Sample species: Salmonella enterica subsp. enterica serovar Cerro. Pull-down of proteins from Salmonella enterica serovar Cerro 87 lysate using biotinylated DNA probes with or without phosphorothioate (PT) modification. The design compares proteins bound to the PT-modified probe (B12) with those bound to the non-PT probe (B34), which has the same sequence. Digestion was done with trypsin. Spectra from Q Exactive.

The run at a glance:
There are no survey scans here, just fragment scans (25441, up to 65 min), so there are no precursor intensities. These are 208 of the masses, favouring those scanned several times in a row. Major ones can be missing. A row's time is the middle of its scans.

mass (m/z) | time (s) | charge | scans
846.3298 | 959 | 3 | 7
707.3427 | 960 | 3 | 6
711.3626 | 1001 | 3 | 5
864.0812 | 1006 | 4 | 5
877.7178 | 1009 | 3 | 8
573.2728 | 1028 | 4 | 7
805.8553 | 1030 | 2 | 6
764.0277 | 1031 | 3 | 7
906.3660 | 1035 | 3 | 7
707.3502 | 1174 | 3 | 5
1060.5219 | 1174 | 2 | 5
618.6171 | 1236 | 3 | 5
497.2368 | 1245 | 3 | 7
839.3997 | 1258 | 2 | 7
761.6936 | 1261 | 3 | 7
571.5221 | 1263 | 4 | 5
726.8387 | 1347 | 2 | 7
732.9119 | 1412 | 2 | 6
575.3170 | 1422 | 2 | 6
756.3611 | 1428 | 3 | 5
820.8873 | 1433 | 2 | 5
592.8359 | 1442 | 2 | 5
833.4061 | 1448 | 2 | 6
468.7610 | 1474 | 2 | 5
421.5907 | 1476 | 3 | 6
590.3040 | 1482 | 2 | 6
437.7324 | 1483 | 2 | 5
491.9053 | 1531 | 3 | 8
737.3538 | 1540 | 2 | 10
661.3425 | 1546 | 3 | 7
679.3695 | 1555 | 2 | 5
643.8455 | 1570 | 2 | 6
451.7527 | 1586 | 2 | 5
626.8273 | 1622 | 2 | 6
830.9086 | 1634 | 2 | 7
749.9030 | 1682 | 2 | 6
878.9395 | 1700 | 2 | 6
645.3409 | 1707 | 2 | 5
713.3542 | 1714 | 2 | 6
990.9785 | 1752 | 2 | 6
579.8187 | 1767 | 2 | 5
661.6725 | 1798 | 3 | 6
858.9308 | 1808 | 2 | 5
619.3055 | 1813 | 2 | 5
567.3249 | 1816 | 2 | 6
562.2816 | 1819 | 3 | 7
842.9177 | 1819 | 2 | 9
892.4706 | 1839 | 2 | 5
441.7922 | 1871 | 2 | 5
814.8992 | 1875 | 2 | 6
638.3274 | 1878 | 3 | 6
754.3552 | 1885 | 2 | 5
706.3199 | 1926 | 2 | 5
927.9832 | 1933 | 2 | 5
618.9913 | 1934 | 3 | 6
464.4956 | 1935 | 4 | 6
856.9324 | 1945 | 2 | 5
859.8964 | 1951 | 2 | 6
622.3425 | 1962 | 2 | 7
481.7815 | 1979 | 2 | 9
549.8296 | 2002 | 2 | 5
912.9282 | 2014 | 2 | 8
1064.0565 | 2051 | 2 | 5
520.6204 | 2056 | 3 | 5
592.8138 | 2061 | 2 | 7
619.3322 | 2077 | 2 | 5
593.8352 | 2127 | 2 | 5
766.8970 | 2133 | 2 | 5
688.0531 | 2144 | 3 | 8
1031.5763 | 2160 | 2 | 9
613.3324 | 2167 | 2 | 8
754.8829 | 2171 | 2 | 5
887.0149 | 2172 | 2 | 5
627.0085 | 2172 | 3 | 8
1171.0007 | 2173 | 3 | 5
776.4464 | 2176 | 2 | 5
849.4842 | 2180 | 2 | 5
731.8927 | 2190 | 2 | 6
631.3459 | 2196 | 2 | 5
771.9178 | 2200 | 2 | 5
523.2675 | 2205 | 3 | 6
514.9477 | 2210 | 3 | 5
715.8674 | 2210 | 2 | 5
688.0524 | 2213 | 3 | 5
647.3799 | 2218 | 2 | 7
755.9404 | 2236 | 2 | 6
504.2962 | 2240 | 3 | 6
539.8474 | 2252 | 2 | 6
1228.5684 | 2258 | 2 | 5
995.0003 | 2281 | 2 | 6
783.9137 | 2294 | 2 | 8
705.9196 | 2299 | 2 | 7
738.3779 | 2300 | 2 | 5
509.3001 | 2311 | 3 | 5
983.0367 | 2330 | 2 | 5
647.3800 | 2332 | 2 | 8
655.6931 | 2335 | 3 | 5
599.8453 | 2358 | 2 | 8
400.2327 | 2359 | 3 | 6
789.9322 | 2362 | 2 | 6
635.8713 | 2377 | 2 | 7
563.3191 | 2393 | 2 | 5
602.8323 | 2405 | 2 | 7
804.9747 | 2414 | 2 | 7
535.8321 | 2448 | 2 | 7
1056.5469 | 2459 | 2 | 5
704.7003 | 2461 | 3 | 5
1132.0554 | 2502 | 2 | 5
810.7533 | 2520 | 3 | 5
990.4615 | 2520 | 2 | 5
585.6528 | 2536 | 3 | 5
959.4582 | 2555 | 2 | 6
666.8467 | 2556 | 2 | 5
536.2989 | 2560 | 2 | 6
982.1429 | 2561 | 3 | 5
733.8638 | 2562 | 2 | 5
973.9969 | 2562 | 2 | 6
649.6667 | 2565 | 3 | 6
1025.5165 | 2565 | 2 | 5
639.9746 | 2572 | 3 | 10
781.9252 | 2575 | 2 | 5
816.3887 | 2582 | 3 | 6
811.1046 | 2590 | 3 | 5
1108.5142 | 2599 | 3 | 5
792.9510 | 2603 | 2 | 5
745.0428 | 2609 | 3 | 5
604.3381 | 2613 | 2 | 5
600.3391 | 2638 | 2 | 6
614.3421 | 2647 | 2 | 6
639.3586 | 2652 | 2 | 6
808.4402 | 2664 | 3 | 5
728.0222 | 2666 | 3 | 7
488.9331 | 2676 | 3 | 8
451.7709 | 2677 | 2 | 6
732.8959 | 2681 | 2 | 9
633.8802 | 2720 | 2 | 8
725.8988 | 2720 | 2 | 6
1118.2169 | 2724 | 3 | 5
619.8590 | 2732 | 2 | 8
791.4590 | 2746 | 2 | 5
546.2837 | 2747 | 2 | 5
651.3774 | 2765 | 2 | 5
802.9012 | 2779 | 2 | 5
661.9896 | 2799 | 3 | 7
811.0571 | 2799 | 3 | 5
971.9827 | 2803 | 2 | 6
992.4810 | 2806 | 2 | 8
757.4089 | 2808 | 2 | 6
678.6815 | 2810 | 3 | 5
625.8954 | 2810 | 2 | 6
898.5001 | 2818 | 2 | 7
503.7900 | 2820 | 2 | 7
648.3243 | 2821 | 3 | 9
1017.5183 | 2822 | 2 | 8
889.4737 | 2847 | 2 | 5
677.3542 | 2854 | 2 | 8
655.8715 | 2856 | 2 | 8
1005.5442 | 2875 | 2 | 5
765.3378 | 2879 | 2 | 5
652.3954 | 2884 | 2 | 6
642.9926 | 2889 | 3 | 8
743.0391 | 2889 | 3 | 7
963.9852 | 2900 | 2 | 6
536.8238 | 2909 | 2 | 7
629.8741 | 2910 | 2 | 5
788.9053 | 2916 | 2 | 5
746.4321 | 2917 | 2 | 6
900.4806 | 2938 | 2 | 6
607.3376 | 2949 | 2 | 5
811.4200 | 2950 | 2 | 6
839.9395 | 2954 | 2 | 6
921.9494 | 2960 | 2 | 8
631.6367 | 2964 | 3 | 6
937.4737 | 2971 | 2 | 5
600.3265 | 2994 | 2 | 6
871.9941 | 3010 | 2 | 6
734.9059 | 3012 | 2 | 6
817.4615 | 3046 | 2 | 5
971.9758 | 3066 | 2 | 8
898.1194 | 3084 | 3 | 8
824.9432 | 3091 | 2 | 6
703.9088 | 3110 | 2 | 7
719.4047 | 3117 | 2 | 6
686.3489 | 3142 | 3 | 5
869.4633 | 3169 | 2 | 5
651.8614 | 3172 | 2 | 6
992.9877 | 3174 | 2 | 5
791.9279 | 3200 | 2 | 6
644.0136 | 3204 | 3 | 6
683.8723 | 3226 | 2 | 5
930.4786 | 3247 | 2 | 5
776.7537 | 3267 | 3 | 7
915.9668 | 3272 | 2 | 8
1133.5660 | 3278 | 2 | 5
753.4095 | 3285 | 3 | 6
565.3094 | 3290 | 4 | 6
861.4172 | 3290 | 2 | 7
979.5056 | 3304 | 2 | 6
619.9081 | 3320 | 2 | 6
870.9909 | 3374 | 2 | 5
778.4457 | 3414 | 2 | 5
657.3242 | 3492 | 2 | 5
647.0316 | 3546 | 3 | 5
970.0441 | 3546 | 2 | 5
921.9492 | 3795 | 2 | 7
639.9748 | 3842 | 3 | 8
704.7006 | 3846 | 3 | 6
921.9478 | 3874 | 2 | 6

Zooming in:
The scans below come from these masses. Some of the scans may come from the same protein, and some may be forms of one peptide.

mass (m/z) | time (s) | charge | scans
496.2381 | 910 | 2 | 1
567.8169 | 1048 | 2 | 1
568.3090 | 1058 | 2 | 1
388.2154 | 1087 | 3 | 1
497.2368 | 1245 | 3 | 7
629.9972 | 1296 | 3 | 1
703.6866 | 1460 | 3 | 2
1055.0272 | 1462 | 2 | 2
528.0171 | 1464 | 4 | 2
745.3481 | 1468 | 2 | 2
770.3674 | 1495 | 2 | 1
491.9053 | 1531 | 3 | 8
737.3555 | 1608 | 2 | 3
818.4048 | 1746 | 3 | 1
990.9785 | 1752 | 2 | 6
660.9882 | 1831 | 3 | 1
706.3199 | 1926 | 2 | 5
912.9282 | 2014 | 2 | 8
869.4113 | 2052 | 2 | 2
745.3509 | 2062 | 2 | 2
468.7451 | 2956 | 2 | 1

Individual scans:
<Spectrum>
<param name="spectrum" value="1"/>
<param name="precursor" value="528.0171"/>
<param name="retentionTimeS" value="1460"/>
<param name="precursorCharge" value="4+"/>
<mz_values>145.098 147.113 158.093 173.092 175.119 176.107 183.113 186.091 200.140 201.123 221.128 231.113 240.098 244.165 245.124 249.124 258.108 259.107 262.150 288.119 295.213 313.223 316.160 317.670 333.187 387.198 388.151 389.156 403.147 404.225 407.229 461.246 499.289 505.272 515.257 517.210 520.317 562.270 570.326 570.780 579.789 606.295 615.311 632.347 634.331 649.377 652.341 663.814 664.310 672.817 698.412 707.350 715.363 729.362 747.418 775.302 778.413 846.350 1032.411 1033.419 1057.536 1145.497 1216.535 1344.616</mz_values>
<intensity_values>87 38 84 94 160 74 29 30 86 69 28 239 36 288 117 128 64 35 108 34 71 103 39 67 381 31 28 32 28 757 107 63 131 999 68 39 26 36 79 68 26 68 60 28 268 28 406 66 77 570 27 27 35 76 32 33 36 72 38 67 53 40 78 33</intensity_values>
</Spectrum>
Potential peptides:
- KAIGEAKDEDTADIFTAASR 99%
Fragment ions: internal-TA-CO at 145.10, y1-NH3 at 158.09, internal-TA at 173.09, y1 at 175.12, b2-NH3 at 183.11, b2 at 200.14, internal-FT-CO at 221.13, internal-FT-H2O at 231.11, internal-GEA-H2O at 240.10, y2-NH3 at 245.12, internal-FT at 249.12, internal-GEA at 258.11, y2 at 262.15, internal-DTA at 288.12, b3-H2O at 295.21, b3 at 313.22, y3-NH3 at 316.16, y6-H2O++ at 317.67, y3 at 333.19, y4-NH3 at 387.20, internal-DTAD at 403.15, y4 at 404.23, b8++ at 407.23, b5 at 499.29, y5 at 505.27, b6 at 570.33, b11-H2O++ at 570.78, b11++ at 579.79, b12-H2O++ at 606.30, b12++ at 615.31, y6-H2O at 634.33, y6 at 652.34, b13-H2O++ at 663.81, b13-NH3++ at 664.31, b13++ at 672.82, b7 at 698.41, b14++ at 729.36, y7-H2O at 747.42, b13 at 1344.62

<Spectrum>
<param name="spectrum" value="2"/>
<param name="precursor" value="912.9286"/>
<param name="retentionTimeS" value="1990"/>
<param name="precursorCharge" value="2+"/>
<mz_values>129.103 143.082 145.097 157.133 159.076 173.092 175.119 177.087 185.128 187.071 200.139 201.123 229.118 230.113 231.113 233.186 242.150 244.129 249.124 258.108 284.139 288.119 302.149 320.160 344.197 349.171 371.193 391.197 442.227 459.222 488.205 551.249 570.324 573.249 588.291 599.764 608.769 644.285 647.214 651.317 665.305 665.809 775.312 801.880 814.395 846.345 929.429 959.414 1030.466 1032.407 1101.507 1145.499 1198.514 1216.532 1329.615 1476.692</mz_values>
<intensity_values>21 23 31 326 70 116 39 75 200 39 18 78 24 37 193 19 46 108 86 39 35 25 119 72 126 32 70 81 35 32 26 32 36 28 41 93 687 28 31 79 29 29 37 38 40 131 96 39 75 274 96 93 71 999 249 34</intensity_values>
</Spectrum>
Potential peptides:
- AIGEAKDEDTADIFTAAS 99%
Fragment ions: internal-AA at 143.08, internal-TA-CO at 145.10, a2 at 157.13, y2-H2O at 159.08, internal-TA at 173.09, y2 at 177.09, b2 at 185.13, internal-GE at 187.07, internal-AK at 200.14, internal-DI-CO at 201.12, internal-DI at 229.12, y3-H2O at 230.11, internal-FT-H2O at 231.11, b3 at 242.15, internal-KD at 244.13, internal-FT at 249.12, internal-GEA at 258.11, internal-DTA at 288.12, internal-FTA-H2O at 302.15, internal-FTA at 320.16, y4 at 349.17, b4 at 371.19, internal-FTAA at 391.20, b5 at 442.23, b6 at 570.32, b12-H2O++ at 599.76, b12++ at 608.77, b8 at 814.40, b9 at 929.43, b10 at 1030.47, b11 at 1101.51, b12-H2O at 1198.51, b12 at 1216.53, b13 at 1329.62, b14 at 1476.69

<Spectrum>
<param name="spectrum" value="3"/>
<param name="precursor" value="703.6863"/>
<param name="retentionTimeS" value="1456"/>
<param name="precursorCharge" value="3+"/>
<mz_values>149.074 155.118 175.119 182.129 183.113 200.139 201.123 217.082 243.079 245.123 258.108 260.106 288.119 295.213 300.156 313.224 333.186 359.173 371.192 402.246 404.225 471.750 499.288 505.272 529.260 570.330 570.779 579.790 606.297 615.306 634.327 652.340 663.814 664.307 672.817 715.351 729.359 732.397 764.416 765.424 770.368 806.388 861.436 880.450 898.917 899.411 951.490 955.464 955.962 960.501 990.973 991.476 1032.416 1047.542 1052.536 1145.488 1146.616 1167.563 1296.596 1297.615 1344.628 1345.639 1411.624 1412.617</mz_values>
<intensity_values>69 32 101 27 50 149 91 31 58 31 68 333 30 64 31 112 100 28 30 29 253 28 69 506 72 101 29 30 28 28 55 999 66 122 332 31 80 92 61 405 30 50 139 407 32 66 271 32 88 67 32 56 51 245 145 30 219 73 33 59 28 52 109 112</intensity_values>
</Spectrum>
The same neutral mass as scan 1, in a different charge state and at about the same time. The peaks in common include that scan's b13, b13++, b14++, y1, y3, y4, y5 and y6.
Potential peptides:
- KAIGEAKDEDTADIFTAASR 99%
Fragment ions: y1 at 175.12, b2-H2O at 182.13, b2-NH3 at 183.11, b2 at 200.14, internal-DT at 217.08, y2-NH3 at 245.12, internal-GEA at 258.11, internal-DTA at 288.12, b3-H2O at 295.21, internal-IGE at 300.16, b3 at 313.22, y3 at 333.19, internal-AIGE at 371.19, y4 at 404.23, b9++ at 471.75, b5 at 499.29, y5 at 505.27, b10++ at 529.26, b6 at 570.33, b11-H2O++ at 570.78, b11++ at 579.79, b12-H2O++ at 606.30, b12++ at 615.31, y6-H2O at 634.33, y6 at 652.34, b13-H2O++ at 663.81, b13-NH3++ at 664.31, b13++ at 672.82, b14++ at 729.36, y7 at 765.42, y14++ at 770.37, y8 at 880.45, y17++ at 898.92, y17++ M+1 at 899.41, y9 at 951.49, y18++ at 955.46, y19++ at 990.97, y19++ M+1 at 991.48, y10 at 1052.54, y11 at 1167.56, y12 at 1296.60, b13 at 1344.63, y13 at 1411.62, y13 M+1 at 1412.62

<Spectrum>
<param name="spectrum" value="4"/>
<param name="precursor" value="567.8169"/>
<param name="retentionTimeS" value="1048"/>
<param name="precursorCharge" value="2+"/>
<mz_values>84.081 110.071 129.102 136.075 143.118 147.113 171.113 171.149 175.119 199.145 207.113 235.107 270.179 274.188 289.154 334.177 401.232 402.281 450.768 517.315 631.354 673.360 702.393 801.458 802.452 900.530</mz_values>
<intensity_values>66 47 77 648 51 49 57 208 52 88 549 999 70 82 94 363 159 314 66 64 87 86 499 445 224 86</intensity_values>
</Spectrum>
Potential peptides:
- YAVVANDVRK 99%
Fragment ions: imm K-NH3 at 84.08, y1-H2O at 129.10, imm Y at 136.08, internal-AV-CO at 143.12, y1 at 147.11, internal-AV at 171.11, internal-VV-CO at 171.15, internal-VV at 199.15, a2 at 207.11, b2 at 235.11, internal-AVV at 270.18, b3 at 334.18, y7++ at 401.23, y3 at 402.28, y8++ at 450.77, y4 at 517.32, y5 at 631.35, y6 at 702.39, y7 at 801.46, y8 at 900.53

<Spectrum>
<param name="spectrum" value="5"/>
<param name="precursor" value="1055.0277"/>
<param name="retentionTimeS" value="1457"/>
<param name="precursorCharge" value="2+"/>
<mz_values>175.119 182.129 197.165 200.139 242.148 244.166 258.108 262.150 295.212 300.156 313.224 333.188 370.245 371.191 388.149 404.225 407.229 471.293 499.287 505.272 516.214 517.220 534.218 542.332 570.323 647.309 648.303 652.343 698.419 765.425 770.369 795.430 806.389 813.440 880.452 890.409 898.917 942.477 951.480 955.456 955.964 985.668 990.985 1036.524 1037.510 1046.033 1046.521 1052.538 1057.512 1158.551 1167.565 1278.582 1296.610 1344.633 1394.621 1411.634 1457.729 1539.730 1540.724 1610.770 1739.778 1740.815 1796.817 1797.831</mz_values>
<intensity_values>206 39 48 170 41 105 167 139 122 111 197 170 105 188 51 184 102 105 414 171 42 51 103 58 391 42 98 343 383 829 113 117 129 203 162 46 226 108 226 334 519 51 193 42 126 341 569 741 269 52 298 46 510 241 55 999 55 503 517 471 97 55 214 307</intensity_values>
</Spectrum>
Same neutral mass as scan 1, in a different charge state and at about the same time. Shared peaks include that scan's b7, b13, y1, y2, y3, y4, y5 and y6.
Potential peptides:
- KAIGEAKDEDTADIFTAASR 99%
Fragment ions: y1 at 175.12, b2-H2O at 182.13, b2 at 200.14, internal-AIG at 242.15, internal-GEA at 258.11, y2 at 262.15, b3-H2O at 295.21, internal-IGE at 300.16, b3 at 313.22, y3 at 333.19, b4 at 370.25, internal-AIGE at 371.19, y4 at 404.23, a5 at 471.29, b5 at 499.29, y5 at 505.27, a6 at 542.33, b6 at 570.32, y6 at 652.34, b7 at 698.42, y7 at 765.43, y14++ at 770.37, b8-H2O at 795.43, b8 at 813.44, y8 at 880.45, y17-NH3++ at 890.41, y17++ at 898.92, b9 at 942.48, y9 at 951.48, y18++ at 955.46, y18++ M+1 at 955.96, y19++ at 990.99, p-NH3++ at 1046.52, y10 at 1052.54, b10 at 1057.51, b11 at 1158.55, y11 at 1167.57, y12-H2O at 1278.58, y12 at 1296.61, b13 at 1344.63, y13-NH3 at 1394.62, y13 at 1411.63, y14 at 1539.73, y14 M+1 at 1540.72, y15 at 1610.77, y17 at 1796.82, y17 M+1 at 1797.83

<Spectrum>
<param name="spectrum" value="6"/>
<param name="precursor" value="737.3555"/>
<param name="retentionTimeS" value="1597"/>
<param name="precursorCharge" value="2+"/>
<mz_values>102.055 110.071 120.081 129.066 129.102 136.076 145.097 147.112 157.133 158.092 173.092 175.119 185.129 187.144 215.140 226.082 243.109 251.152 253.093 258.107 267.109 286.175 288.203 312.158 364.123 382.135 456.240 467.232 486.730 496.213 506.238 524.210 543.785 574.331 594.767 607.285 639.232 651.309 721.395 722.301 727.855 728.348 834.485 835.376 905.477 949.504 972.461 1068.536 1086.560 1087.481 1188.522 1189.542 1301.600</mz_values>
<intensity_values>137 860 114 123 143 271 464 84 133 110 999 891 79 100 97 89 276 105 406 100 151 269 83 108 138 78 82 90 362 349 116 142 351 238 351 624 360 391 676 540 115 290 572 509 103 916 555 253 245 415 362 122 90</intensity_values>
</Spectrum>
Potential peptides:
- TALTDHLDTMAER 99%
Fragment ions: imm E at 102.06, imm H at 110.07, a2 at 145.10, internal-AL-CO at 157.13, y1-NH3 at 158.09, b2 at 173.09, y1 at 175.12, internal-AL at 185.13, internal-LT-CO at 187.14, internal-LT at 215.14, internal-DH at 253.09, b3 at 286.18, y8++ at 486.73, y4 at 506.24, y10++ at 594.77, y5 at 607.29, y11++ at 651.31, p-H2O++ at 728.35, y8 at 972.46, y9 at 1087.48, y10 at 1188.52, y11 at 1301.60

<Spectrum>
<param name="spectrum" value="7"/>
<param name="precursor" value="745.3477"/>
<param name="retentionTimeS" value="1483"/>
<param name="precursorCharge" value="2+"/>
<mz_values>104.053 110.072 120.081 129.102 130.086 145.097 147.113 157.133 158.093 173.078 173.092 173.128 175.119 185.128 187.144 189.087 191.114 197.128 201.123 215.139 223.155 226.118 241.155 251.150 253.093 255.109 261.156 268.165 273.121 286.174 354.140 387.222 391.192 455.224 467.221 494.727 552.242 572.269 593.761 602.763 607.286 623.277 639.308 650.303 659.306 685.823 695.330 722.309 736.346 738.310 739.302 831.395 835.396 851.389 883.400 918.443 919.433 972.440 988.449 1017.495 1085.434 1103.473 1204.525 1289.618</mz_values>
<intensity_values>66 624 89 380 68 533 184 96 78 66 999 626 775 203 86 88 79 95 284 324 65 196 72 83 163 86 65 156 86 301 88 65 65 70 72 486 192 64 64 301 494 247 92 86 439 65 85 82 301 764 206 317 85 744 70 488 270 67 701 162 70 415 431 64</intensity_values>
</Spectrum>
Against scan 6, the neutral mass is about 15.98 Da heavier. Recurring here: that scan's b2, b3 and y1. Moved by the same mass, divided by the ion's charge: that scan's y5 to 623.28, y8 to 988.45, y8++ to 494.73, y9 to 1103.47, y10 to 1204.53.
Potential peptides:
- TALTDHLDTM[Oxidation]AER 99%
Fragment ions: imm M at 104.05, imm H at 110.07, a2 at 145.10, internal-AL-CO at 157.13, y1-NH3 at 158.09, b2 at 173.09, y1 at 175.12, internal-AL at 185.13, internal-LT-CO at 187.14, internal-LT-H2O at 197.13, internal-LT at 215.14, internal-HL-CO at 223.16, internal-HL at 251.15, internal-DH at 253.09, b3-H2O at 268.17, b3 at 286.17, internal-TDH at 354.14, b4 at 387.22, internal-LTDH at 467.22, y8++ at 494.73, y9++ at 552.24, y10-H2O++ at 593.76, y10++ at 602.76, y5 at 623.28, b6 at 639.31, y11-H2O++ at 650.30, y11++ at 659.31, y12-H2O++ at 685.82, p-H2O++ at 736.35, y6 at 738.31, y7 at 851.39, y8 at 988.45, y9 at 1103.47, y10 at 1204.53

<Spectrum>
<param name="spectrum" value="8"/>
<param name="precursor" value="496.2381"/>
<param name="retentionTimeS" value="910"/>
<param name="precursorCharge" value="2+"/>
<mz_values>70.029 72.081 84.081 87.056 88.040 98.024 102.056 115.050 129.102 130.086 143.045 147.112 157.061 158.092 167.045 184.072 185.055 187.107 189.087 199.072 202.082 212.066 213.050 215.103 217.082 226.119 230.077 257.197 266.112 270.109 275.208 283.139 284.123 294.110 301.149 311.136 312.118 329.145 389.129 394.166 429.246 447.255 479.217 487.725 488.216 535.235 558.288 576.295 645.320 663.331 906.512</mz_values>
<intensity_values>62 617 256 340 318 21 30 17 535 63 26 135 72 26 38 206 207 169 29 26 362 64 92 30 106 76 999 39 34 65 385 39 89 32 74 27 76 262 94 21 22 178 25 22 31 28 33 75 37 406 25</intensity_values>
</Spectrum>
Potential peptides:
- NDVSEGDKK 99%
Fragment ions: imm V at 72.08, imm K-NH3 at 84.08, a1 at 87.06, imm D at 88.04, imm E at 102.06, y1-H2O at 129.10, y1-NH3 at 130.09, y1 at 147.11, internal-VS at 187.11, internal-SE-CO at 189.09, internal-SE-H2O at 199.07, a2 at 202.08, b2-H2O at 212.07, b2-NH3 at 213.05, internal-DV at 215.10, internal-SE at 217.08, b2 at 230.08, y2-H2O at 257.20, y2 at 275.21, a3 at 301.15, b3-H2O at 311.14, b3-NH3 at 312.12, b3 at 329.15, internal-SEGD at 389.13, y4-H2O at 429.25, y4 at 447.26, p-NH3++ at 487.73, y5-H2O at 558.29, y5 at 576.30, y6-H2O at 645.32, y6 at 663.33

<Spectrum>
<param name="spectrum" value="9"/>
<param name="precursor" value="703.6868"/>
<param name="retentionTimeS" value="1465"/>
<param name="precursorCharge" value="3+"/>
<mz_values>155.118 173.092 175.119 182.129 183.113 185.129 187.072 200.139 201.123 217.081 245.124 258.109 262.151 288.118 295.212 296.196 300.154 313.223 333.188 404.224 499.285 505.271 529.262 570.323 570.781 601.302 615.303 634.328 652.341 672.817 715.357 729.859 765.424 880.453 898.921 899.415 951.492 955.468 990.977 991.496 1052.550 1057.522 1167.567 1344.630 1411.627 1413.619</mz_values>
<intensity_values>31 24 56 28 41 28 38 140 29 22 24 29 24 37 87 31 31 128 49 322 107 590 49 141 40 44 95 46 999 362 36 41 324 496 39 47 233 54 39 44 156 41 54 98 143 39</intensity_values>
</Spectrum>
Same neutral mass as scan 1, at another charge and at about the same time. Recurring here: scan 1's b13, b13++, y1, y2, y3, y4, y5 and y6.
Potential peptides:
- KAIGEAKDEDTADIFTAASR 99%
Fragment ions: internal-TA at 173.09, y1 at 175.12, b2-H2O at 182.13, b2-NH3 at 183.11, internal-AI at 185.13, internal-GE at 187.07, b2 at 200.14, internal-DT at 217.08, y2-NH3 at 245.12, internal-GEA at 258.11, y2 at 262.15, internal-DTA at 288.12, b3-H2O at 295.21, b3-NH3 at 296.20, internal-IGE at 300.15, b3 at 313.22, y3 at 333.19, y4 at 404.22, b5 at 499.29, y5 at 505.27, b10++ at 529.26, b6 at 570.32, b11-H2O++ at 570.78, b12++ at 615.30, y6-H2O at 634.33, y6 at 652.34, b13++ at 672.82, y7 at 765.42, y8 at 880.45, y17++ at 898.92, y17++ M+1 at 899.42, y9 at 951.49, y18++ at 955.47, y19++ at 990.98, y10 at 1052.55, b10 at 1057.52, y11 at 1167.57, b13 at 1344.63, y13 at 1411.63

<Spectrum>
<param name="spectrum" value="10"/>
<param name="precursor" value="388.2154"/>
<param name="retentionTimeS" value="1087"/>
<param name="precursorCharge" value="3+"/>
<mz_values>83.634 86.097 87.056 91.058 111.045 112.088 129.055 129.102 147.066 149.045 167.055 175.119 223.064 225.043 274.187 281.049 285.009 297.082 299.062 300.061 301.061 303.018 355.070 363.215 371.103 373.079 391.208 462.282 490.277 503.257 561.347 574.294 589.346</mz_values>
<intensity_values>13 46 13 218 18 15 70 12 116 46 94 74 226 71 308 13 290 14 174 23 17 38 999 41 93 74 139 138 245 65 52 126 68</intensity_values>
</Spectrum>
Potential peptides:
- RYAVVANDVR 99%
Fragment ions: imm N at 87.06, imm R-NH3 at 112.09, y1 at 175.12, y2 at 274.19, a3 at 363.22, b3 at 391.21, a4 at 462.28, b4 at 490.28, y4 at 503.26, a5 at 561.35, y5 at 574.29, b5 at 589.35

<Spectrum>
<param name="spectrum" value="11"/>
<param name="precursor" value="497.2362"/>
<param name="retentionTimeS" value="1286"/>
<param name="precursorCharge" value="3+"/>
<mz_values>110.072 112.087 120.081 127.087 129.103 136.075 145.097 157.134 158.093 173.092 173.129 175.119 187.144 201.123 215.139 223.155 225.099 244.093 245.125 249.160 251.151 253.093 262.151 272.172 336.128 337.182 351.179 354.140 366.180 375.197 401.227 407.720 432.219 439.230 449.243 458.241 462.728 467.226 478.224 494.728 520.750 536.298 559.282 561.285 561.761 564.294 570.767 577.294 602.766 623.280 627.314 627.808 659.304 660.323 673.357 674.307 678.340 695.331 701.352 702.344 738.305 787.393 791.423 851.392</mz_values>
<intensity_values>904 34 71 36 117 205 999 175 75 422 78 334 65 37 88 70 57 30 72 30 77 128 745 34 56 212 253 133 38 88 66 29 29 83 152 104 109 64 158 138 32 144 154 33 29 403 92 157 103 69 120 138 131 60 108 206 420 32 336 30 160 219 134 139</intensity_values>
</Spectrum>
Same neutral mass as scan 7, in a different charge state, but 3 min earlier. Recurring here: that scan's b2, y1, y5, y6, y7, y8++, y10++ and y11++.
Potential peptides:
- TALTDHLDTM[Oxidation]AER 99%
Fragment ions: imm H at 110.07, imm R-NH3 at 112.09, a2 at 145.10, y1-NH3 at 158.09, b2 at 173.09, y1 at 175.12, internal-TDH-H2O at 336.13, internal-TDH at 354.14, y3 at 375.20, y8-CH4SO++ at 462.73, internal-LTDH at 467.23, y8++ at 494.73, y5-CH4SO at 559.28, y10-CH4SO++ at 570.77, y10++ at 602.77, y5 at 623.28, y11++ at 659.30, y6-CH4SO at 674.31, y6 at 738.31, y7-CH4SO at 787.39, y7 at 851.39
Probable co-eluting peptide: RPFYHLTVTDSR/3 at m/z 497.93, with y2 at 262.15, b3 at 401.23, y4 at 478.22, b4 at 564.29, y5 at 577.29, y6 at 678.34, b5 at 701.35, y7 at 791.42

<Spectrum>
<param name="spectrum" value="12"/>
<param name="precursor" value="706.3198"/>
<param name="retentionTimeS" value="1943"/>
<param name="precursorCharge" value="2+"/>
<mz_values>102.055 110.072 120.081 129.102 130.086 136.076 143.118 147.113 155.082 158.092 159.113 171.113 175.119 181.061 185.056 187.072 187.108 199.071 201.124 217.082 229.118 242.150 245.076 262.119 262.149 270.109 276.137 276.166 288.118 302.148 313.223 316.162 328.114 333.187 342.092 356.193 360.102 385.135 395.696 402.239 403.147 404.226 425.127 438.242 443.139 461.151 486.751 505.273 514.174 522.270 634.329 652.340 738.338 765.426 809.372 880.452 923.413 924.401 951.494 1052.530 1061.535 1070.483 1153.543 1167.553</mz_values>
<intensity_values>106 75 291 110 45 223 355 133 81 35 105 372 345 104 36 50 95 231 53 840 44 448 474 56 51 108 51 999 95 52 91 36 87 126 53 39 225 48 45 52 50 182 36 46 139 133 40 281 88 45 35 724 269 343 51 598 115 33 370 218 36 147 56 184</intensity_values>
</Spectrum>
Against scan 3, this peptide measures about 697.41 Da lighter. The peaks in common include scan 3's y4, y5, y6, y7, y8, y9, y10 and y11.
Potential peptides:
- DEDTADIFTAASR 99%
Fragment ions: imm E at 102.06, imm F at 120.08, y1-NH3 at 158.09, y1 at 175.12, internal-AD at 187.07, internal-DI-CO at 201.12, a2 at 217.08, internal-DI at 229.12, b2 at 245.08, y2 at 262.15, internal-DTA-H2O at 270.11, internal-DTA at 288.12, y3-NH3 at 316.16, y3 at 333.19, b3-H2O at 342.09, b3 at 360.10, internal-DTAD at 403.15, y4 at 404.23, b4-H2O at 443.14, b4 at 461.15, y5 at 505.27, b5-H2O at 514.17, y6-H2O at 634.33, y6 at 652.34, y7 at 765.43, y8 at 880.45, y9 at 951.49, y10 at 1052.53, y11 at 1167.55

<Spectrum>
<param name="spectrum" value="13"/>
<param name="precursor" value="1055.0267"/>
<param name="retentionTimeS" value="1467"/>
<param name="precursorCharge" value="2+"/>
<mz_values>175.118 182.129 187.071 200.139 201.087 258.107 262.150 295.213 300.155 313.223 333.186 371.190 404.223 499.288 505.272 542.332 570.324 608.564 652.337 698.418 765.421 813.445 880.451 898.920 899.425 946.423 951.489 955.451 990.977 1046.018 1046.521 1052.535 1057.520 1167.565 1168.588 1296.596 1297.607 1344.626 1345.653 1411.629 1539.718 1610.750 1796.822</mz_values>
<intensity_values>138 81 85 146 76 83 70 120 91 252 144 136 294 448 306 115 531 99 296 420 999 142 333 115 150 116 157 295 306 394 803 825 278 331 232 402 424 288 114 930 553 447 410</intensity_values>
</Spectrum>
The same neutral mass as scan 9, in a different charge state and at about the same time. Recurring here: scan 9's y8, y9, y10, y11, y13, y17++, y18++ and y19++.
Potential peptides:
- KAIGEAKDEDTADIFTAASR 99%
Fragment ions: y1 at 175.12, b2-H2O at 182.13, internal-GE at 187.07, b2 at 200.14, internal-EA at 201.09, internal-GEA at 258.11, y2 at 262.15, b3-H2O at 295.21, internal-IGE at 300.16, b3 at 313.22, y3 at 333.19, internal-AIGE at 371.19, y4 at 404.22, b5 at 499.29, y5 at 505.27, a6 at 542.33, b6 at 570.32, y6 at 652.34, b7 at 698.42, y7 at 765.42, b8 at 813.45, y8 at 880.45, y17++ at 898.92, y17++ M+1 at 899.43, y9 at 951.49, y18++ at 955.45, y19++ at 990.98, p-H2O++ at 1046.02, p-NH3++ at 1046.52, y10 at 1052.54, b10 at 1057.52, y11 at 1167.57, y12 at 1296.60, y12 M+1 at 1297.61, b13 at 1344.63, y13 at 1411.63, y14 at 1539.72, y15 at 1610.75, y17 at 1796.82

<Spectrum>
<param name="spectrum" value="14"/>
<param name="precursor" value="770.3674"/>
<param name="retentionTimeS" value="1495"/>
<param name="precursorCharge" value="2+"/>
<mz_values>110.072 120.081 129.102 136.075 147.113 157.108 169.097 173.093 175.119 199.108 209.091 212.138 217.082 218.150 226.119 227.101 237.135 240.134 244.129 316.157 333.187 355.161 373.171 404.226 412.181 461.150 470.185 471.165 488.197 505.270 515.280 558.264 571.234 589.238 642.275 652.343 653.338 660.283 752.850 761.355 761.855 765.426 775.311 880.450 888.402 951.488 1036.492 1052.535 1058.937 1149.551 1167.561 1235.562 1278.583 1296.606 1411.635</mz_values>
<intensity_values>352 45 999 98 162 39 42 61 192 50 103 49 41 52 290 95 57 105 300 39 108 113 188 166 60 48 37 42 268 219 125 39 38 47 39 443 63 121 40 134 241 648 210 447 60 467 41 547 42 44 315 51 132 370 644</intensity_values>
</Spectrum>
Relative to scan 12, this peptide measures about 128.10 Da heavier. Shared peaks include that scan's y4, y5, y6, y7, y8, y9, y10 and y11. Moved by the same mass: scan 12's b2 to 373.17 (b3 here), b3 to 488.20 (b4 here).
Potential peptides:
- KDEDTADIFTAASR 99%
Fragment ions: imm F at 120.08, y1-H2O at 157.11, internal-TA at 173.09, y1 at 175.12, internal-DT at 217.08, b2-H2O at 226.12, b2-NH3 at 227.10, b2 at 244.13, y3-NH3 at 316.16, y3 at 333.19, b3-H2O at 355.16, b3 at 373.17, y4 at 404.23, internal-DEDT at 461.15, b4-H2O at 470.19, b4 at 488.20, y5 at 505.27, b5-H2O at 571.23, b6-H2O at 642.28, y6 at 652.34, b6 at 660.28, p-H2O++ at 761.36, p-NH3++ at 761.86, y7 at 765.43, b7 at 775.31, y8 at 880.45, b8 at 888.40, y9 at 951.49, y10 at 1052.54, y11-H2O at 1149.55, y11 at 1167.56, b12 at 1278.58, y12 at 1296.61, y13 at 1411.64

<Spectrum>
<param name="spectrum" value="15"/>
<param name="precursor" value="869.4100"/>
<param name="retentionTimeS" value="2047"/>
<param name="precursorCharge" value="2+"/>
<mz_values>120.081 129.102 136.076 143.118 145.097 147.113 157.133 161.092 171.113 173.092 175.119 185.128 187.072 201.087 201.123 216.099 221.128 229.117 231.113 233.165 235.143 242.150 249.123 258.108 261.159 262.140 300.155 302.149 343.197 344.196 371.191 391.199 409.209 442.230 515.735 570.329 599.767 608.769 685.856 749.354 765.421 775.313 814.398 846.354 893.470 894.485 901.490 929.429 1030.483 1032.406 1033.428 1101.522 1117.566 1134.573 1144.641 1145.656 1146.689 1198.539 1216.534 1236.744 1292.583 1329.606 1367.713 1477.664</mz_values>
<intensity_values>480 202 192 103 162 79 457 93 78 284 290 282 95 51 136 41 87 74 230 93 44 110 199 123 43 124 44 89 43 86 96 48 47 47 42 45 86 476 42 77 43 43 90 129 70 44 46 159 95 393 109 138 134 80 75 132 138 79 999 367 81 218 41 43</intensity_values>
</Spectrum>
Relative to scan 2, this peptide measures about 87.04 Da lighter. The peaks in common include that scan's b6, b8, b9, b10, b11, b12, b12++ and b13. Shifted by that mass: that scan's y4 to 262.14 (y3 here).
Potential peptides:
- AIGEAKDEDTADIFTAA 99%
Fragment ions: imm F at 120.08, internal-IG-CO at 143.12, internal-TA-CO at 145.10, a2 at 157.13, y2 at 161.09, internal-IG at 171.11, internal-TA at 173.09, b2 at 185.13, internal-GE at 187.07, internal-EA at 201.09, internal-DI-CO at 201.12, internal-FT-CO at 221.13, internal-DI at 229.12, internal-FT-H2O at 231.11, internal-IF-CO at 233.17, b3 at 242.15, internal-FT at 249.12, internal-GEA at 258.11, internal-IF at 261.16, y3 at 262.14, internal-IGE at 300.16, a4 at 343.20, b4 at 371.19, y4-H2O at 391.20, y4 at 409.21, b5 at 442.23, b10++ at 515.74, b6 at 570.33, b12-H2O++ at 599.77, b12++ at 608.77, b8 at 814.40, b9 at 929.43, b10 at 1030.48, b11 at 1101.52, b12-H2O at 1198.54, b12 at 1216.53, b13 at 1329.61

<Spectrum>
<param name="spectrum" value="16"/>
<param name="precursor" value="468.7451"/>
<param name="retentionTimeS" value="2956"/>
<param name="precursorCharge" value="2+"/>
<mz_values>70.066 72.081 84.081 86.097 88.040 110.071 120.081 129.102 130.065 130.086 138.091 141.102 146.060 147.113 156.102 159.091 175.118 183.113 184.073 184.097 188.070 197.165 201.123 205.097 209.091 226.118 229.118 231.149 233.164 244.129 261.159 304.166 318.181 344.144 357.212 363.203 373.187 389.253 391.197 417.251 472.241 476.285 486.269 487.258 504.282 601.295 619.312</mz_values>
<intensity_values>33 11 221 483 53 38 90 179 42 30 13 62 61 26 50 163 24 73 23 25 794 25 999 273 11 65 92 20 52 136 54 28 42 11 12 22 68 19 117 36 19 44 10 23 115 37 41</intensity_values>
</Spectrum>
Potential peptides:
- DLDKFLW 60%
- anything else 40%
Fragment ions: imm K-NH3 at 84.08, imm L/I at 86.10, a1 at 88.04, imm F at 120.08, imm W at 159.09, a2 at 201.12, y1 at 205.10, b2 at 229.12, internal-FL-CO at 233.16, internal-DK at 244.13, internal-FL at 261.16, y2 at 318.18, b3 at 344.14, internal-LDK at 357.21, internal-KFL at 389.25, internal-DKF at 391.20, b4 at 472.24, internal-LDKF at 504.28, b5-H2O at 601.30, b5 at 619.31

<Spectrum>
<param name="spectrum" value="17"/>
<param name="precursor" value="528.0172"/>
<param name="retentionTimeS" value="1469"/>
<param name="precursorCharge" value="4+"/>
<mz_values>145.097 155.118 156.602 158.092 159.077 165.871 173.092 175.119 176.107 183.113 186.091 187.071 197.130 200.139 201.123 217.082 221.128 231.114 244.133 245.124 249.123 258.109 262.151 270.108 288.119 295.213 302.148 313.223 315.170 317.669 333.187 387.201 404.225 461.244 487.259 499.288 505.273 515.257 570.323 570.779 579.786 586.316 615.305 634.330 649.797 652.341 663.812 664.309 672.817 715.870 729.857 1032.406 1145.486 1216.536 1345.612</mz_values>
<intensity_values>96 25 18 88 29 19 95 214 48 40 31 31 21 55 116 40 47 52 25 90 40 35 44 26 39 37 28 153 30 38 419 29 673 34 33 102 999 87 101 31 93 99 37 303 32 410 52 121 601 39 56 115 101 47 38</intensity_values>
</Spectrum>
Same precursor as scan 1 and at about the same time. The peaks in common include that scan's b12++, b13++, y1, y2, y3, y4, y5 and y6.
Potential peptides:
- KAIGEAKDEDTADIFTAASR 99%
Fragment ions: internal-TA-CO at 145.10, y1-NH3 at 158.09, internal-AS at 159.08, internal-TA at 173.09, y1 at 175.12, b2-NH3 at 183.11, internal-GE at 187.07, b2 at 200.14, internal-DT at 217.08, internal-FT-CO at 221.13, internal-FT-H2O at 231.11, y5-H2O++ at 244.13, y2-NH3 at 245.12, internal-FT at 249.12, internal-GEA at 258.11, y2 at 262.15, internal-DTA-H2O at 270.11, internal-DTA at 288.12, b3-H2O at 295.21, b3 at 313.22, y6-H2O++ at 317.67, y3 at 333.19, y4-NH3 at 387.20, y4 at 404.23, y5-H2O at 487.26, b5 at 499.29, y5 at 505.27, b6 at 570.32, b11-H2O++ at 570.78, b11++ at 579.79, b12++ at 615.31, y6-H2O at 634.33, y6 at 652.34, b13-H2O++ at 663.81, b13-NH3++ at 664.31, b13++ at 672.82

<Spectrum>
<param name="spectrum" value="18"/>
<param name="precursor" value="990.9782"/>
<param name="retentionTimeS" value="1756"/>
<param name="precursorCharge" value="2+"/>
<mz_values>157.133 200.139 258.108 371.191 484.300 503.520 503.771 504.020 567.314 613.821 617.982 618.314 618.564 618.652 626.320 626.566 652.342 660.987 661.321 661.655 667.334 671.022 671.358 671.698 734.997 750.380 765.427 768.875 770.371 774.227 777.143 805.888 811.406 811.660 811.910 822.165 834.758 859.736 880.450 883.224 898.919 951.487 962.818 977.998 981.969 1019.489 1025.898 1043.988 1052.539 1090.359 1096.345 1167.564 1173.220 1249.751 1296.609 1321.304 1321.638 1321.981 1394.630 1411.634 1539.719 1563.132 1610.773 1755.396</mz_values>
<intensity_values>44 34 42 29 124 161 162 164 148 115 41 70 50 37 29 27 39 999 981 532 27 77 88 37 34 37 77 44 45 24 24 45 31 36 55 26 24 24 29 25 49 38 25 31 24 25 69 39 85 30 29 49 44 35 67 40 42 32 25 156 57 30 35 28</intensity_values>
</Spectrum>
Relative to scan 3, this peptide measures about 128.10 Da lighter. Shared peaks include that scan's y8, y9, y10, y11, y12, y13, y14++ and y17++. Shifted by that mass: that scan's b5 to 371.19 (b4 here).
Potential peptides:
- AIGEAKDEDTADIFTAASR 99%
Fragment ions: a2 at 157.13, b4 at 371.19, y6 at 652.34, b7-H2O at 667.33, y7 at 765.43, y14++ at 770.37, y15++ at 805.89, y8 at 880.45, y17++ at 898.92, y9 at 951.49, p-H2O++ at 981.97, y10 at 1052.54, y11 at 1167.56, y12 at 1296.61, y13 at 1411.63, y14 at 1539.72, y15 at 1610.77

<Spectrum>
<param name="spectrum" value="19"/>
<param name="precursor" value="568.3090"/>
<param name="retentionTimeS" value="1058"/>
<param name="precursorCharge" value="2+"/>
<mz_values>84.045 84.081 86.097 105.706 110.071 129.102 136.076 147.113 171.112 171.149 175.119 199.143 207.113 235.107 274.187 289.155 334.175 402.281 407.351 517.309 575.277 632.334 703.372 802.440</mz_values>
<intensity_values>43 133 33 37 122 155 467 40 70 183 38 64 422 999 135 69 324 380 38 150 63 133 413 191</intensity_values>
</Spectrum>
Against scan 4, this peptide measures about 0.98 Da heavier. Shared peaks include that scan's b2, b3, y1, y3 and y4. Moved by the same mass: scan 4's y5 to 632.33, y6 to 703.37, y7 to 802.44.
Potential peptides:
- YAVVAN[Deamidated]DVRK 99%
Fragment ions: imm K-NH3 at 84.08, y1-H2O at 129.10, imm Y at 136.08, y1 at 147.11, internal-AV at 171.11, internal-VV-CO at 171.15, internal-VV at 199.14, a2 at 207.11, b2 at 235.11, b3 at 334.18, y3 at 402.28, y4 at 517.31, y5 at 632.33, y6 at 703.37, y7 at 802.44

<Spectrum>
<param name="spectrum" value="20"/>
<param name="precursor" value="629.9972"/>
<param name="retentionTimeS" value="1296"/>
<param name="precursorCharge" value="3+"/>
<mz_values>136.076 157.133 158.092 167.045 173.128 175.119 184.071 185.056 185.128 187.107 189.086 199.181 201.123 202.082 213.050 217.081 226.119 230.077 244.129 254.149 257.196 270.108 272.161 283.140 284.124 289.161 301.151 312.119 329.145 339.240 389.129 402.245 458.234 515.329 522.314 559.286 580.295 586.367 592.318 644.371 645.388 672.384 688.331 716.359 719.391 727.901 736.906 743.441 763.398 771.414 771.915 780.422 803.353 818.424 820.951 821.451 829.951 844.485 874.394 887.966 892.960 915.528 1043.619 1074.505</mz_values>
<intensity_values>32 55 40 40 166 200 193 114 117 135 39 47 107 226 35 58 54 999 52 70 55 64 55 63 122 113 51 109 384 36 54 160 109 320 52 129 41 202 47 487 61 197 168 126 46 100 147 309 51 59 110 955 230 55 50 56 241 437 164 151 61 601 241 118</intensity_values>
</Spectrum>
Compared with scan 8, this peptide measures about 896.51 Da heavier. Shared peaks include scan 8's b2 and b3. Moved by the same mass: that scan's y1 to 1043.62 (y9 here).
Potential peptides:
- NDVSEGDKKATVELLNR 99%
Fragment ions: y1-NH3 at 158.09, internal-TV-CO at 173.13, y1 at 175.12, internal-VS at 187.11, internal-SE-CO at 189.09, internal-TV at 201.12, a2 at 202.08, b2-NH3 at 213.05, internal-SE at 217.08, b2 at 230.08, internal-DK at 244.13, internal-ATV-H2O at 254.15, internal-KK at 257.20, internal-ATV at 272.16, y2 at 289.16, a3 at 301.15, b3-NH3 at 312.12, b3 at 329.15, internal-SEGD at 389.13, y3 at 402.25, y4 at 515.33, y9++ at 522.31, y10++ at 586.37, y5 at 644.37, y12++ at 672.38, y13-H2O++ at 727.90, y13++ at 736.91, y6 at 743.44, y14-H2O++ at 771.41, y14-NH3++ at 771.92, y14++ at 780.42, y15-H2O++ at 820.95, y15-NH3++ at 821.45, y15++ at 829.95, y7 at 844.49, y8 at 915.53, y9 at 1043.62

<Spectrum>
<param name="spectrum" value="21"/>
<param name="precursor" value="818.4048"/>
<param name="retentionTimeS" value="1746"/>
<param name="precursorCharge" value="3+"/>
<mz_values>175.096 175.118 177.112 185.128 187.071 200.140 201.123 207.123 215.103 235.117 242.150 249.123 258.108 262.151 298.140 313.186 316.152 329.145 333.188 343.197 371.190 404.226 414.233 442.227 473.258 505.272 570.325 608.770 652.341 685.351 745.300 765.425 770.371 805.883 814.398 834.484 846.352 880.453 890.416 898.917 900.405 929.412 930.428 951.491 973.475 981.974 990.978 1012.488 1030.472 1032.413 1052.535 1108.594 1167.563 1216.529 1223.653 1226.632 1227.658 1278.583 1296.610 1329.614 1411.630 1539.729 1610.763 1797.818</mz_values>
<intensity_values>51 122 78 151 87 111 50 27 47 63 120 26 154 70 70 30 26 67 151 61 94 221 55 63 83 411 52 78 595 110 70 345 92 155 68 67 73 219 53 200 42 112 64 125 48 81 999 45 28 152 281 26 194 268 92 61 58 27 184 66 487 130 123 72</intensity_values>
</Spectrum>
Potential peptides:
- AIGEAKDEDTADIFTAASRDLDK via the M+1 peak 90%
Fragment ions: b2 at 185.13, b3 at 242.15, a4 at 343.20, b4 at 371.19, a5 at 414.23, b5 at 442.23, b6 at 570.33, b12++ at 608.77, b7 at 685.35, b8 at 814.40, b9 at 929.41, b19++ at 981.97, b10 at 1030.47, b12 at 1216.53, b13 at 1329.61

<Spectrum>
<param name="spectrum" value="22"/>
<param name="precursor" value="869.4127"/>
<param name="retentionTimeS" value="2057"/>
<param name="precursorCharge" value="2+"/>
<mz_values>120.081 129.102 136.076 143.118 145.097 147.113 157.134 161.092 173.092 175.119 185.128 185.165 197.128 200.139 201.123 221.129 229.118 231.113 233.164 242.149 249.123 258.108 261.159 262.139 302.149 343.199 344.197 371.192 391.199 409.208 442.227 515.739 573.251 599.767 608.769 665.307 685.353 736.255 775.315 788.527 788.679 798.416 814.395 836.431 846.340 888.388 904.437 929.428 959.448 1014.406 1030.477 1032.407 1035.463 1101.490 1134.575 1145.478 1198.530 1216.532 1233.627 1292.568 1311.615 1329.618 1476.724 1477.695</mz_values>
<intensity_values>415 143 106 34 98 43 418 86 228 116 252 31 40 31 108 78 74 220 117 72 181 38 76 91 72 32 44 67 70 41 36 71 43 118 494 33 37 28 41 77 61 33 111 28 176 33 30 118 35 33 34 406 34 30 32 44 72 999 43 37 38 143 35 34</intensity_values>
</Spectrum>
The same precursor as scan 15 and at about the same time. Recurring here: that scan's b10, b10++, b12, b12++, b13, y2, y3 and y4.
Potential peptides:
- AIGEAKDEDTADIFTAA 99%
Fragment ions: imm F at 120.08, internal-TA-CO at 145.10, a2 at 157.13, y2 at 161.09, internal-TA at 173.09, b2 at 185.13, internal-AK at 200.14, internal-DI-CO at 201.12, internal-FT-CO at 221.13, internal-DI at 229.12, internal-FT-H2O at 231.11, internal-IF-CO at 233.16, b3 at 242.15, internal-FT at 249.12, internal-GEA at 258.11, internal-IF at 261.16, y3 at 262.14, a4 at 343.20, b4 at 371.19, y4-H2O at 391.20, y4 at 409.21, b5 at 442.23, b10++ at 515.74, b12-H2O++ at 599.77, b12++ at 608.77, b13++ at 665.31, b7 at 685.35, b8 at 814.40, b9 at 929.43, b10 at 1030.48, y10-H2O at 1035.46, b12-H2O at 1198.53, b12 at 1216.53, b13-H2O at 1311.62, b13 at 1329.62

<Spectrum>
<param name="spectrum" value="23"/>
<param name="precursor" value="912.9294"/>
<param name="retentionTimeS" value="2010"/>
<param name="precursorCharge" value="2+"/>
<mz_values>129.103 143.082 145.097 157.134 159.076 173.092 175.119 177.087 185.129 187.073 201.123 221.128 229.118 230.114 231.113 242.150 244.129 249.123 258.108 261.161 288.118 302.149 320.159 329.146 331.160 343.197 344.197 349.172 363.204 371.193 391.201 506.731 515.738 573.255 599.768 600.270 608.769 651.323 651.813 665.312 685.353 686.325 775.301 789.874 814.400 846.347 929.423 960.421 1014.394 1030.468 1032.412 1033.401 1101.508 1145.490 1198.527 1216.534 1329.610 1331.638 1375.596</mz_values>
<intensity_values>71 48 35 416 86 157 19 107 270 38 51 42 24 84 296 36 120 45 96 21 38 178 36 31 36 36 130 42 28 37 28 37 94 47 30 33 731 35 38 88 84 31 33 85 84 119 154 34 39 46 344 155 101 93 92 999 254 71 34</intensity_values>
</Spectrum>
Same precursor as scan 2 and at about the same time. The peaks in common include that scan's b9, b10, b11, b12, b12++, b13, y2 and y4.
Potential peptides:
- AIGEAKDEDTADIFTAAS 99%
Fragment ions: internal-AA at 143.08, internal-TA-CO at 145.10, a2 at 157.13, y2-H2O at 159.08, internal-TA at 173.09, y2 at 177.09, b2 at 185.13, internal-GE at 187.07, internal-DI-CO at 201.12, internal-FT-CO at 221.13, internal-DI at 229.12, y3-H2O at 230.11, internal-FT-H2O at 231.11, b3 at 242.15, internal-KD at 244.13, internal-FT at 249.12, internal-GEA at 258.11, internal-IF at 261.16, internal-DTA at 288.12, internal-FTA-H2O at 302.15, internal-FTA at 320.16, y4-H2O at 331.16, a4 at 343.20, y4 at 349.17, b4 at 371.19, internal-FTAA at 391.20, b10-H2O++ at 506.73, b10++ at 515.74, b12-H2O++ at 599.77, b12-H2O++ M+1 at 600.27, b12++ at 608.77, b13++ at 665.31, b7 at 685.35, b8 at 814.40, b9 at 929.42, b10 at 1030.47, b11 at 1101.51, b12-H2O at 1198.53, b12 at 1216.53, b13 at 1329.61

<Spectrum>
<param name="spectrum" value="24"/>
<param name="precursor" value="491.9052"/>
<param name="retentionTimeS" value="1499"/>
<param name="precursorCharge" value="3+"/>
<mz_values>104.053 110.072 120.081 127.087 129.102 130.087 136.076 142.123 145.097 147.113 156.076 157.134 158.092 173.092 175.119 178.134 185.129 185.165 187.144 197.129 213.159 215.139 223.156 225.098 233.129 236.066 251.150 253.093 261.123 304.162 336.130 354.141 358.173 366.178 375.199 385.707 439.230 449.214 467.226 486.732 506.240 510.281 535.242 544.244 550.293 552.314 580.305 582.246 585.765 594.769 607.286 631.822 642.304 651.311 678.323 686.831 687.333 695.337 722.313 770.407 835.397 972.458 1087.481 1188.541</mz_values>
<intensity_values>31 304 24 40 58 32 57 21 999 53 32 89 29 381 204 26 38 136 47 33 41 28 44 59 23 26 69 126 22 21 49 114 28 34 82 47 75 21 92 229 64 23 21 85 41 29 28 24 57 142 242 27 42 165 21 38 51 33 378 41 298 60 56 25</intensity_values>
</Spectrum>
Same neutral mass as scan 6, in a different charge state, but 2 min earlier. Recurring here: scan 6's y4, y5, y8, y8++, y9, y10, y10++ and y11++.
Potential peptides:
- TALTDHLDTMAER 99%
Fragment ions: imm M at 104.05, imm H at 110.07, a2 at 145.10, internal-AL-CO at 157.13, y1-NH3 at 158.09, b2 at 173.09, y1 at 175.12, internal-AL at 185.13, internal-LT-CO at 187.14, internal-LT-H2O at 197.13, internal-LT at 215.14, internal-HL-CO at 223.16, internal-DH-CO at 225.10, internal-HL at 251.15, internal-DH at 253.09, y2 at 304.16, internal-TDH-H2O at 336.13, internal-TDH at 354.14, y3-NH3 at 358.17, internal-DHL at 366.18, y3 at 375.20, internal-LTDH at 467.23, y8++ at 486.73, y4 at 506.24, y9-H2O++ at 535.24, y9++ at 544.24, y10++ at 594.77, y5 at 607.29, y11-H2O++ at 642.30, y11++ at 651.31, y12-NH3++ at 678.32, y12++ at 686.83, y12++ M+1 at 687.33, y6 at 722.31, y7 at 835.40, y8 at 972.46, y9 at 1087.48, y10 at 1188.54

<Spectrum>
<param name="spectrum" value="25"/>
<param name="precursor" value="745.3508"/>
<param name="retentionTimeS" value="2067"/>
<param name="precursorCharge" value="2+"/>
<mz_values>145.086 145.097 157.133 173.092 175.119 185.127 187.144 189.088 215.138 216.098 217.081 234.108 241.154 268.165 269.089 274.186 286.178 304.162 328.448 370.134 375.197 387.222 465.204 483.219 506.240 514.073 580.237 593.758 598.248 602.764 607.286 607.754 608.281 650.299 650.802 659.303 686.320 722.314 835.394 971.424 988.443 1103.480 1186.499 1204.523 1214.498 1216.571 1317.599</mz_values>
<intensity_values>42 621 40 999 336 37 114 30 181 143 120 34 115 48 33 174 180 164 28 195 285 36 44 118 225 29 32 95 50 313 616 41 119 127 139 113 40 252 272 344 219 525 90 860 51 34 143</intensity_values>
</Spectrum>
The same neutral mass as scan 11, in a different charge state, but 13 min later. A modification may sit on another residue here, which would move the fragments between the two sites. Recurring here: scan 11's b2, y1, y3, y10++ and y11++.
Potential peptides:
- TALTDH[Oxidation]LDTMAER 99%
Fragment ions: a2 at 145.10, internal-AL-CO at 157.13, b2 at 173.09, y1 at 175.12, internal-AL at 185.13, internal-LT-CO at 187.14, internal-TD-CO at 189.09, internal-LT at 215.14, internal-TD at 217.08, b3-H2O at 268.17, internal-DH[Oxidation] at 269.09, b3 at 286.18, y2 at 304.16, internal-TDH[Oxidation] at 370.13, y3 at 375.20, b4 at 387.22, internal-LTDH[Oxidation] at 483.22, y4 at 506.24, y10-H2O++ at 593.76, y10++ at 602.76, y5 at 607.29, y11-H2O++ at 650.30, y11-NH3++ at 650.80, y11++ at 659.30, y12-NH3++ at 686.32, y6 at 722.31, y7 at 835.39, y8-NH3 at 971.42, y8 at 988.44, y9 at 1103.48, y10-H2O at 1186.50, y10 at 1204.52, y11 at 1317.60

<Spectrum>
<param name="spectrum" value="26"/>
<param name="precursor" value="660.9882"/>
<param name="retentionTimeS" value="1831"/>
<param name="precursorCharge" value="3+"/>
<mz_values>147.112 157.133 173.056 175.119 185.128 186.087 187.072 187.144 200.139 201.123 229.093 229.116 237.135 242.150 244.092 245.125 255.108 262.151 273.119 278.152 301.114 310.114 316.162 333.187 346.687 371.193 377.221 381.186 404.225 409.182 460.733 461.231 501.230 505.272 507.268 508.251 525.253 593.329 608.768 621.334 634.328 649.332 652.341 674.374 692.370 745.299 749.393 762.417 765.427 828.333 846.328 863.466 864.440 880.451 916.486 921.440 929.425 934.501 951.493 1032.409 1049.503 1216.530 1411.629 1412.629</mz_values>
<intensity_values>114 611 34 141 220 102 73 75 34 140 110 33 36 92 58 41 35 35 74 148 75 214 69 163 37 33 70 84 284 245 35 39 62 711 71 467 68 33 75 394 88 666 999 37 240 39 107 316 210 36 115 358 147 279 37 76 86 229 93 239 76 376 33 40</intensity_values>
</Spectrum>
The same neutral mass as scan 18, in a different charge state. The peaks in common include that scan's b4, y6, y7, y8, y9 and y13.
Potential peptides:
- AIGEAKDEDTADIFTAASR 99%
Fragment ions: a2 at 157.13, y1 at 175.12, b2 at 185.13, internal-GE at 187.07, internal-AK at 200.14, internal-DI-CO at 201.12, internal-DI at 229.12, b3 at 242.15, y2-NH3 at 245.13, y2 at 262.15, y3-NH3 at 316.16, y3 at 333.19, b4 at 371.19, y4 at 404.23, y5 at 505.27, b12++ at 608.77, y6-H2O at 634.33, y6 at 652.34, y7 at 765.43, y8 at 880.45, b9 at 929.43, y9 at 951.49, b12 at 1216.53, y13 at 1411.63, y13 M+1 at 1412.63

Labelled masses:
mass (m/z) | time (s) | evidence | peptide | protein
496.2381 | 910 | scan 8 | NDVSEGDKK | a variant or close relative of dps
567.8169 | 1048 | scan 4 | YAVVANDVRK | dps
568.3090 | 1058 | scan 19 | YAVVAN[Deamidated]DVRK | dps
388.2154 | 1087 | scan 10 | RYAVVANDVR | dps
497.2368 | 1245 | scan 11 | TALTDHLDTM[Oxidation]AER | dps
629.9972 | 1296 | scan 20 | NDVSEGDKKATVELLNR | a variant or close relative of dps
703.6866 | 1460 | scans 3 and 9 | KAIGEAKDEDTADIFTAASR | dps
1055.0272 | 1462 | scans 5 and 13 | KAIGEAKDEDTADIFTAASR | dps
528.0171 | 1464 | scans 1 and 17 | KAIGEAKDEDTADIFTAASR | dps
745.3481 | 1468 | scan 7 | TALTDHLDTM[Oxidation]AER | dps
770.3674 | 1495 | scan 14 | KDEDTADIFTAASR | dps
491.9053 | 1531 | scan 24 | TALTDHLDTMAER | dps
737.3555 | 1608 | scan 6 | TALTDHLDTMAER | dps
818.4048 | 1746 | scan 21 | AIGEAKDEDTADIFTAASRDLDK via the M+1 peak | dps
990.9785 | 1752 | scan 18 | AIGEAKDEDTADIFTAASR | dps
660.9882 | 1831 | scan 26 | AIGEAKDEDTADIFTAASR | dps
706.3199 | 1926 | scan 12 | DEDTADIFTAASR | dps
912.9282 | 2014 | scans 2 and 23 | AIGEAKDEDTADIFTAAS | dps
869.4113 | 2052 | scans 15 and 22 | AIGEAKDEDTADIFTAA | dps
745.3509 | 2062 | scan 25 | TALTDH[Oxidation]LDTMAER | dps
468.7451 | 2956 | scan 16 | DLDKFLW (uncertain) | dps, if the peptide is right

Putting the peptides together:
- Scans 1, 2, 3, 4, 5, 6, 7, 8, 9, 10, 11, 12, 13, 14, 15, 17, 18, 19, 20, 21, 22, 23, 24, 25 and 26: 12 peptides of DNA protection during starvation protein (dps, Q7CQV9) or of its close relatives. Scan 16 may belong here too.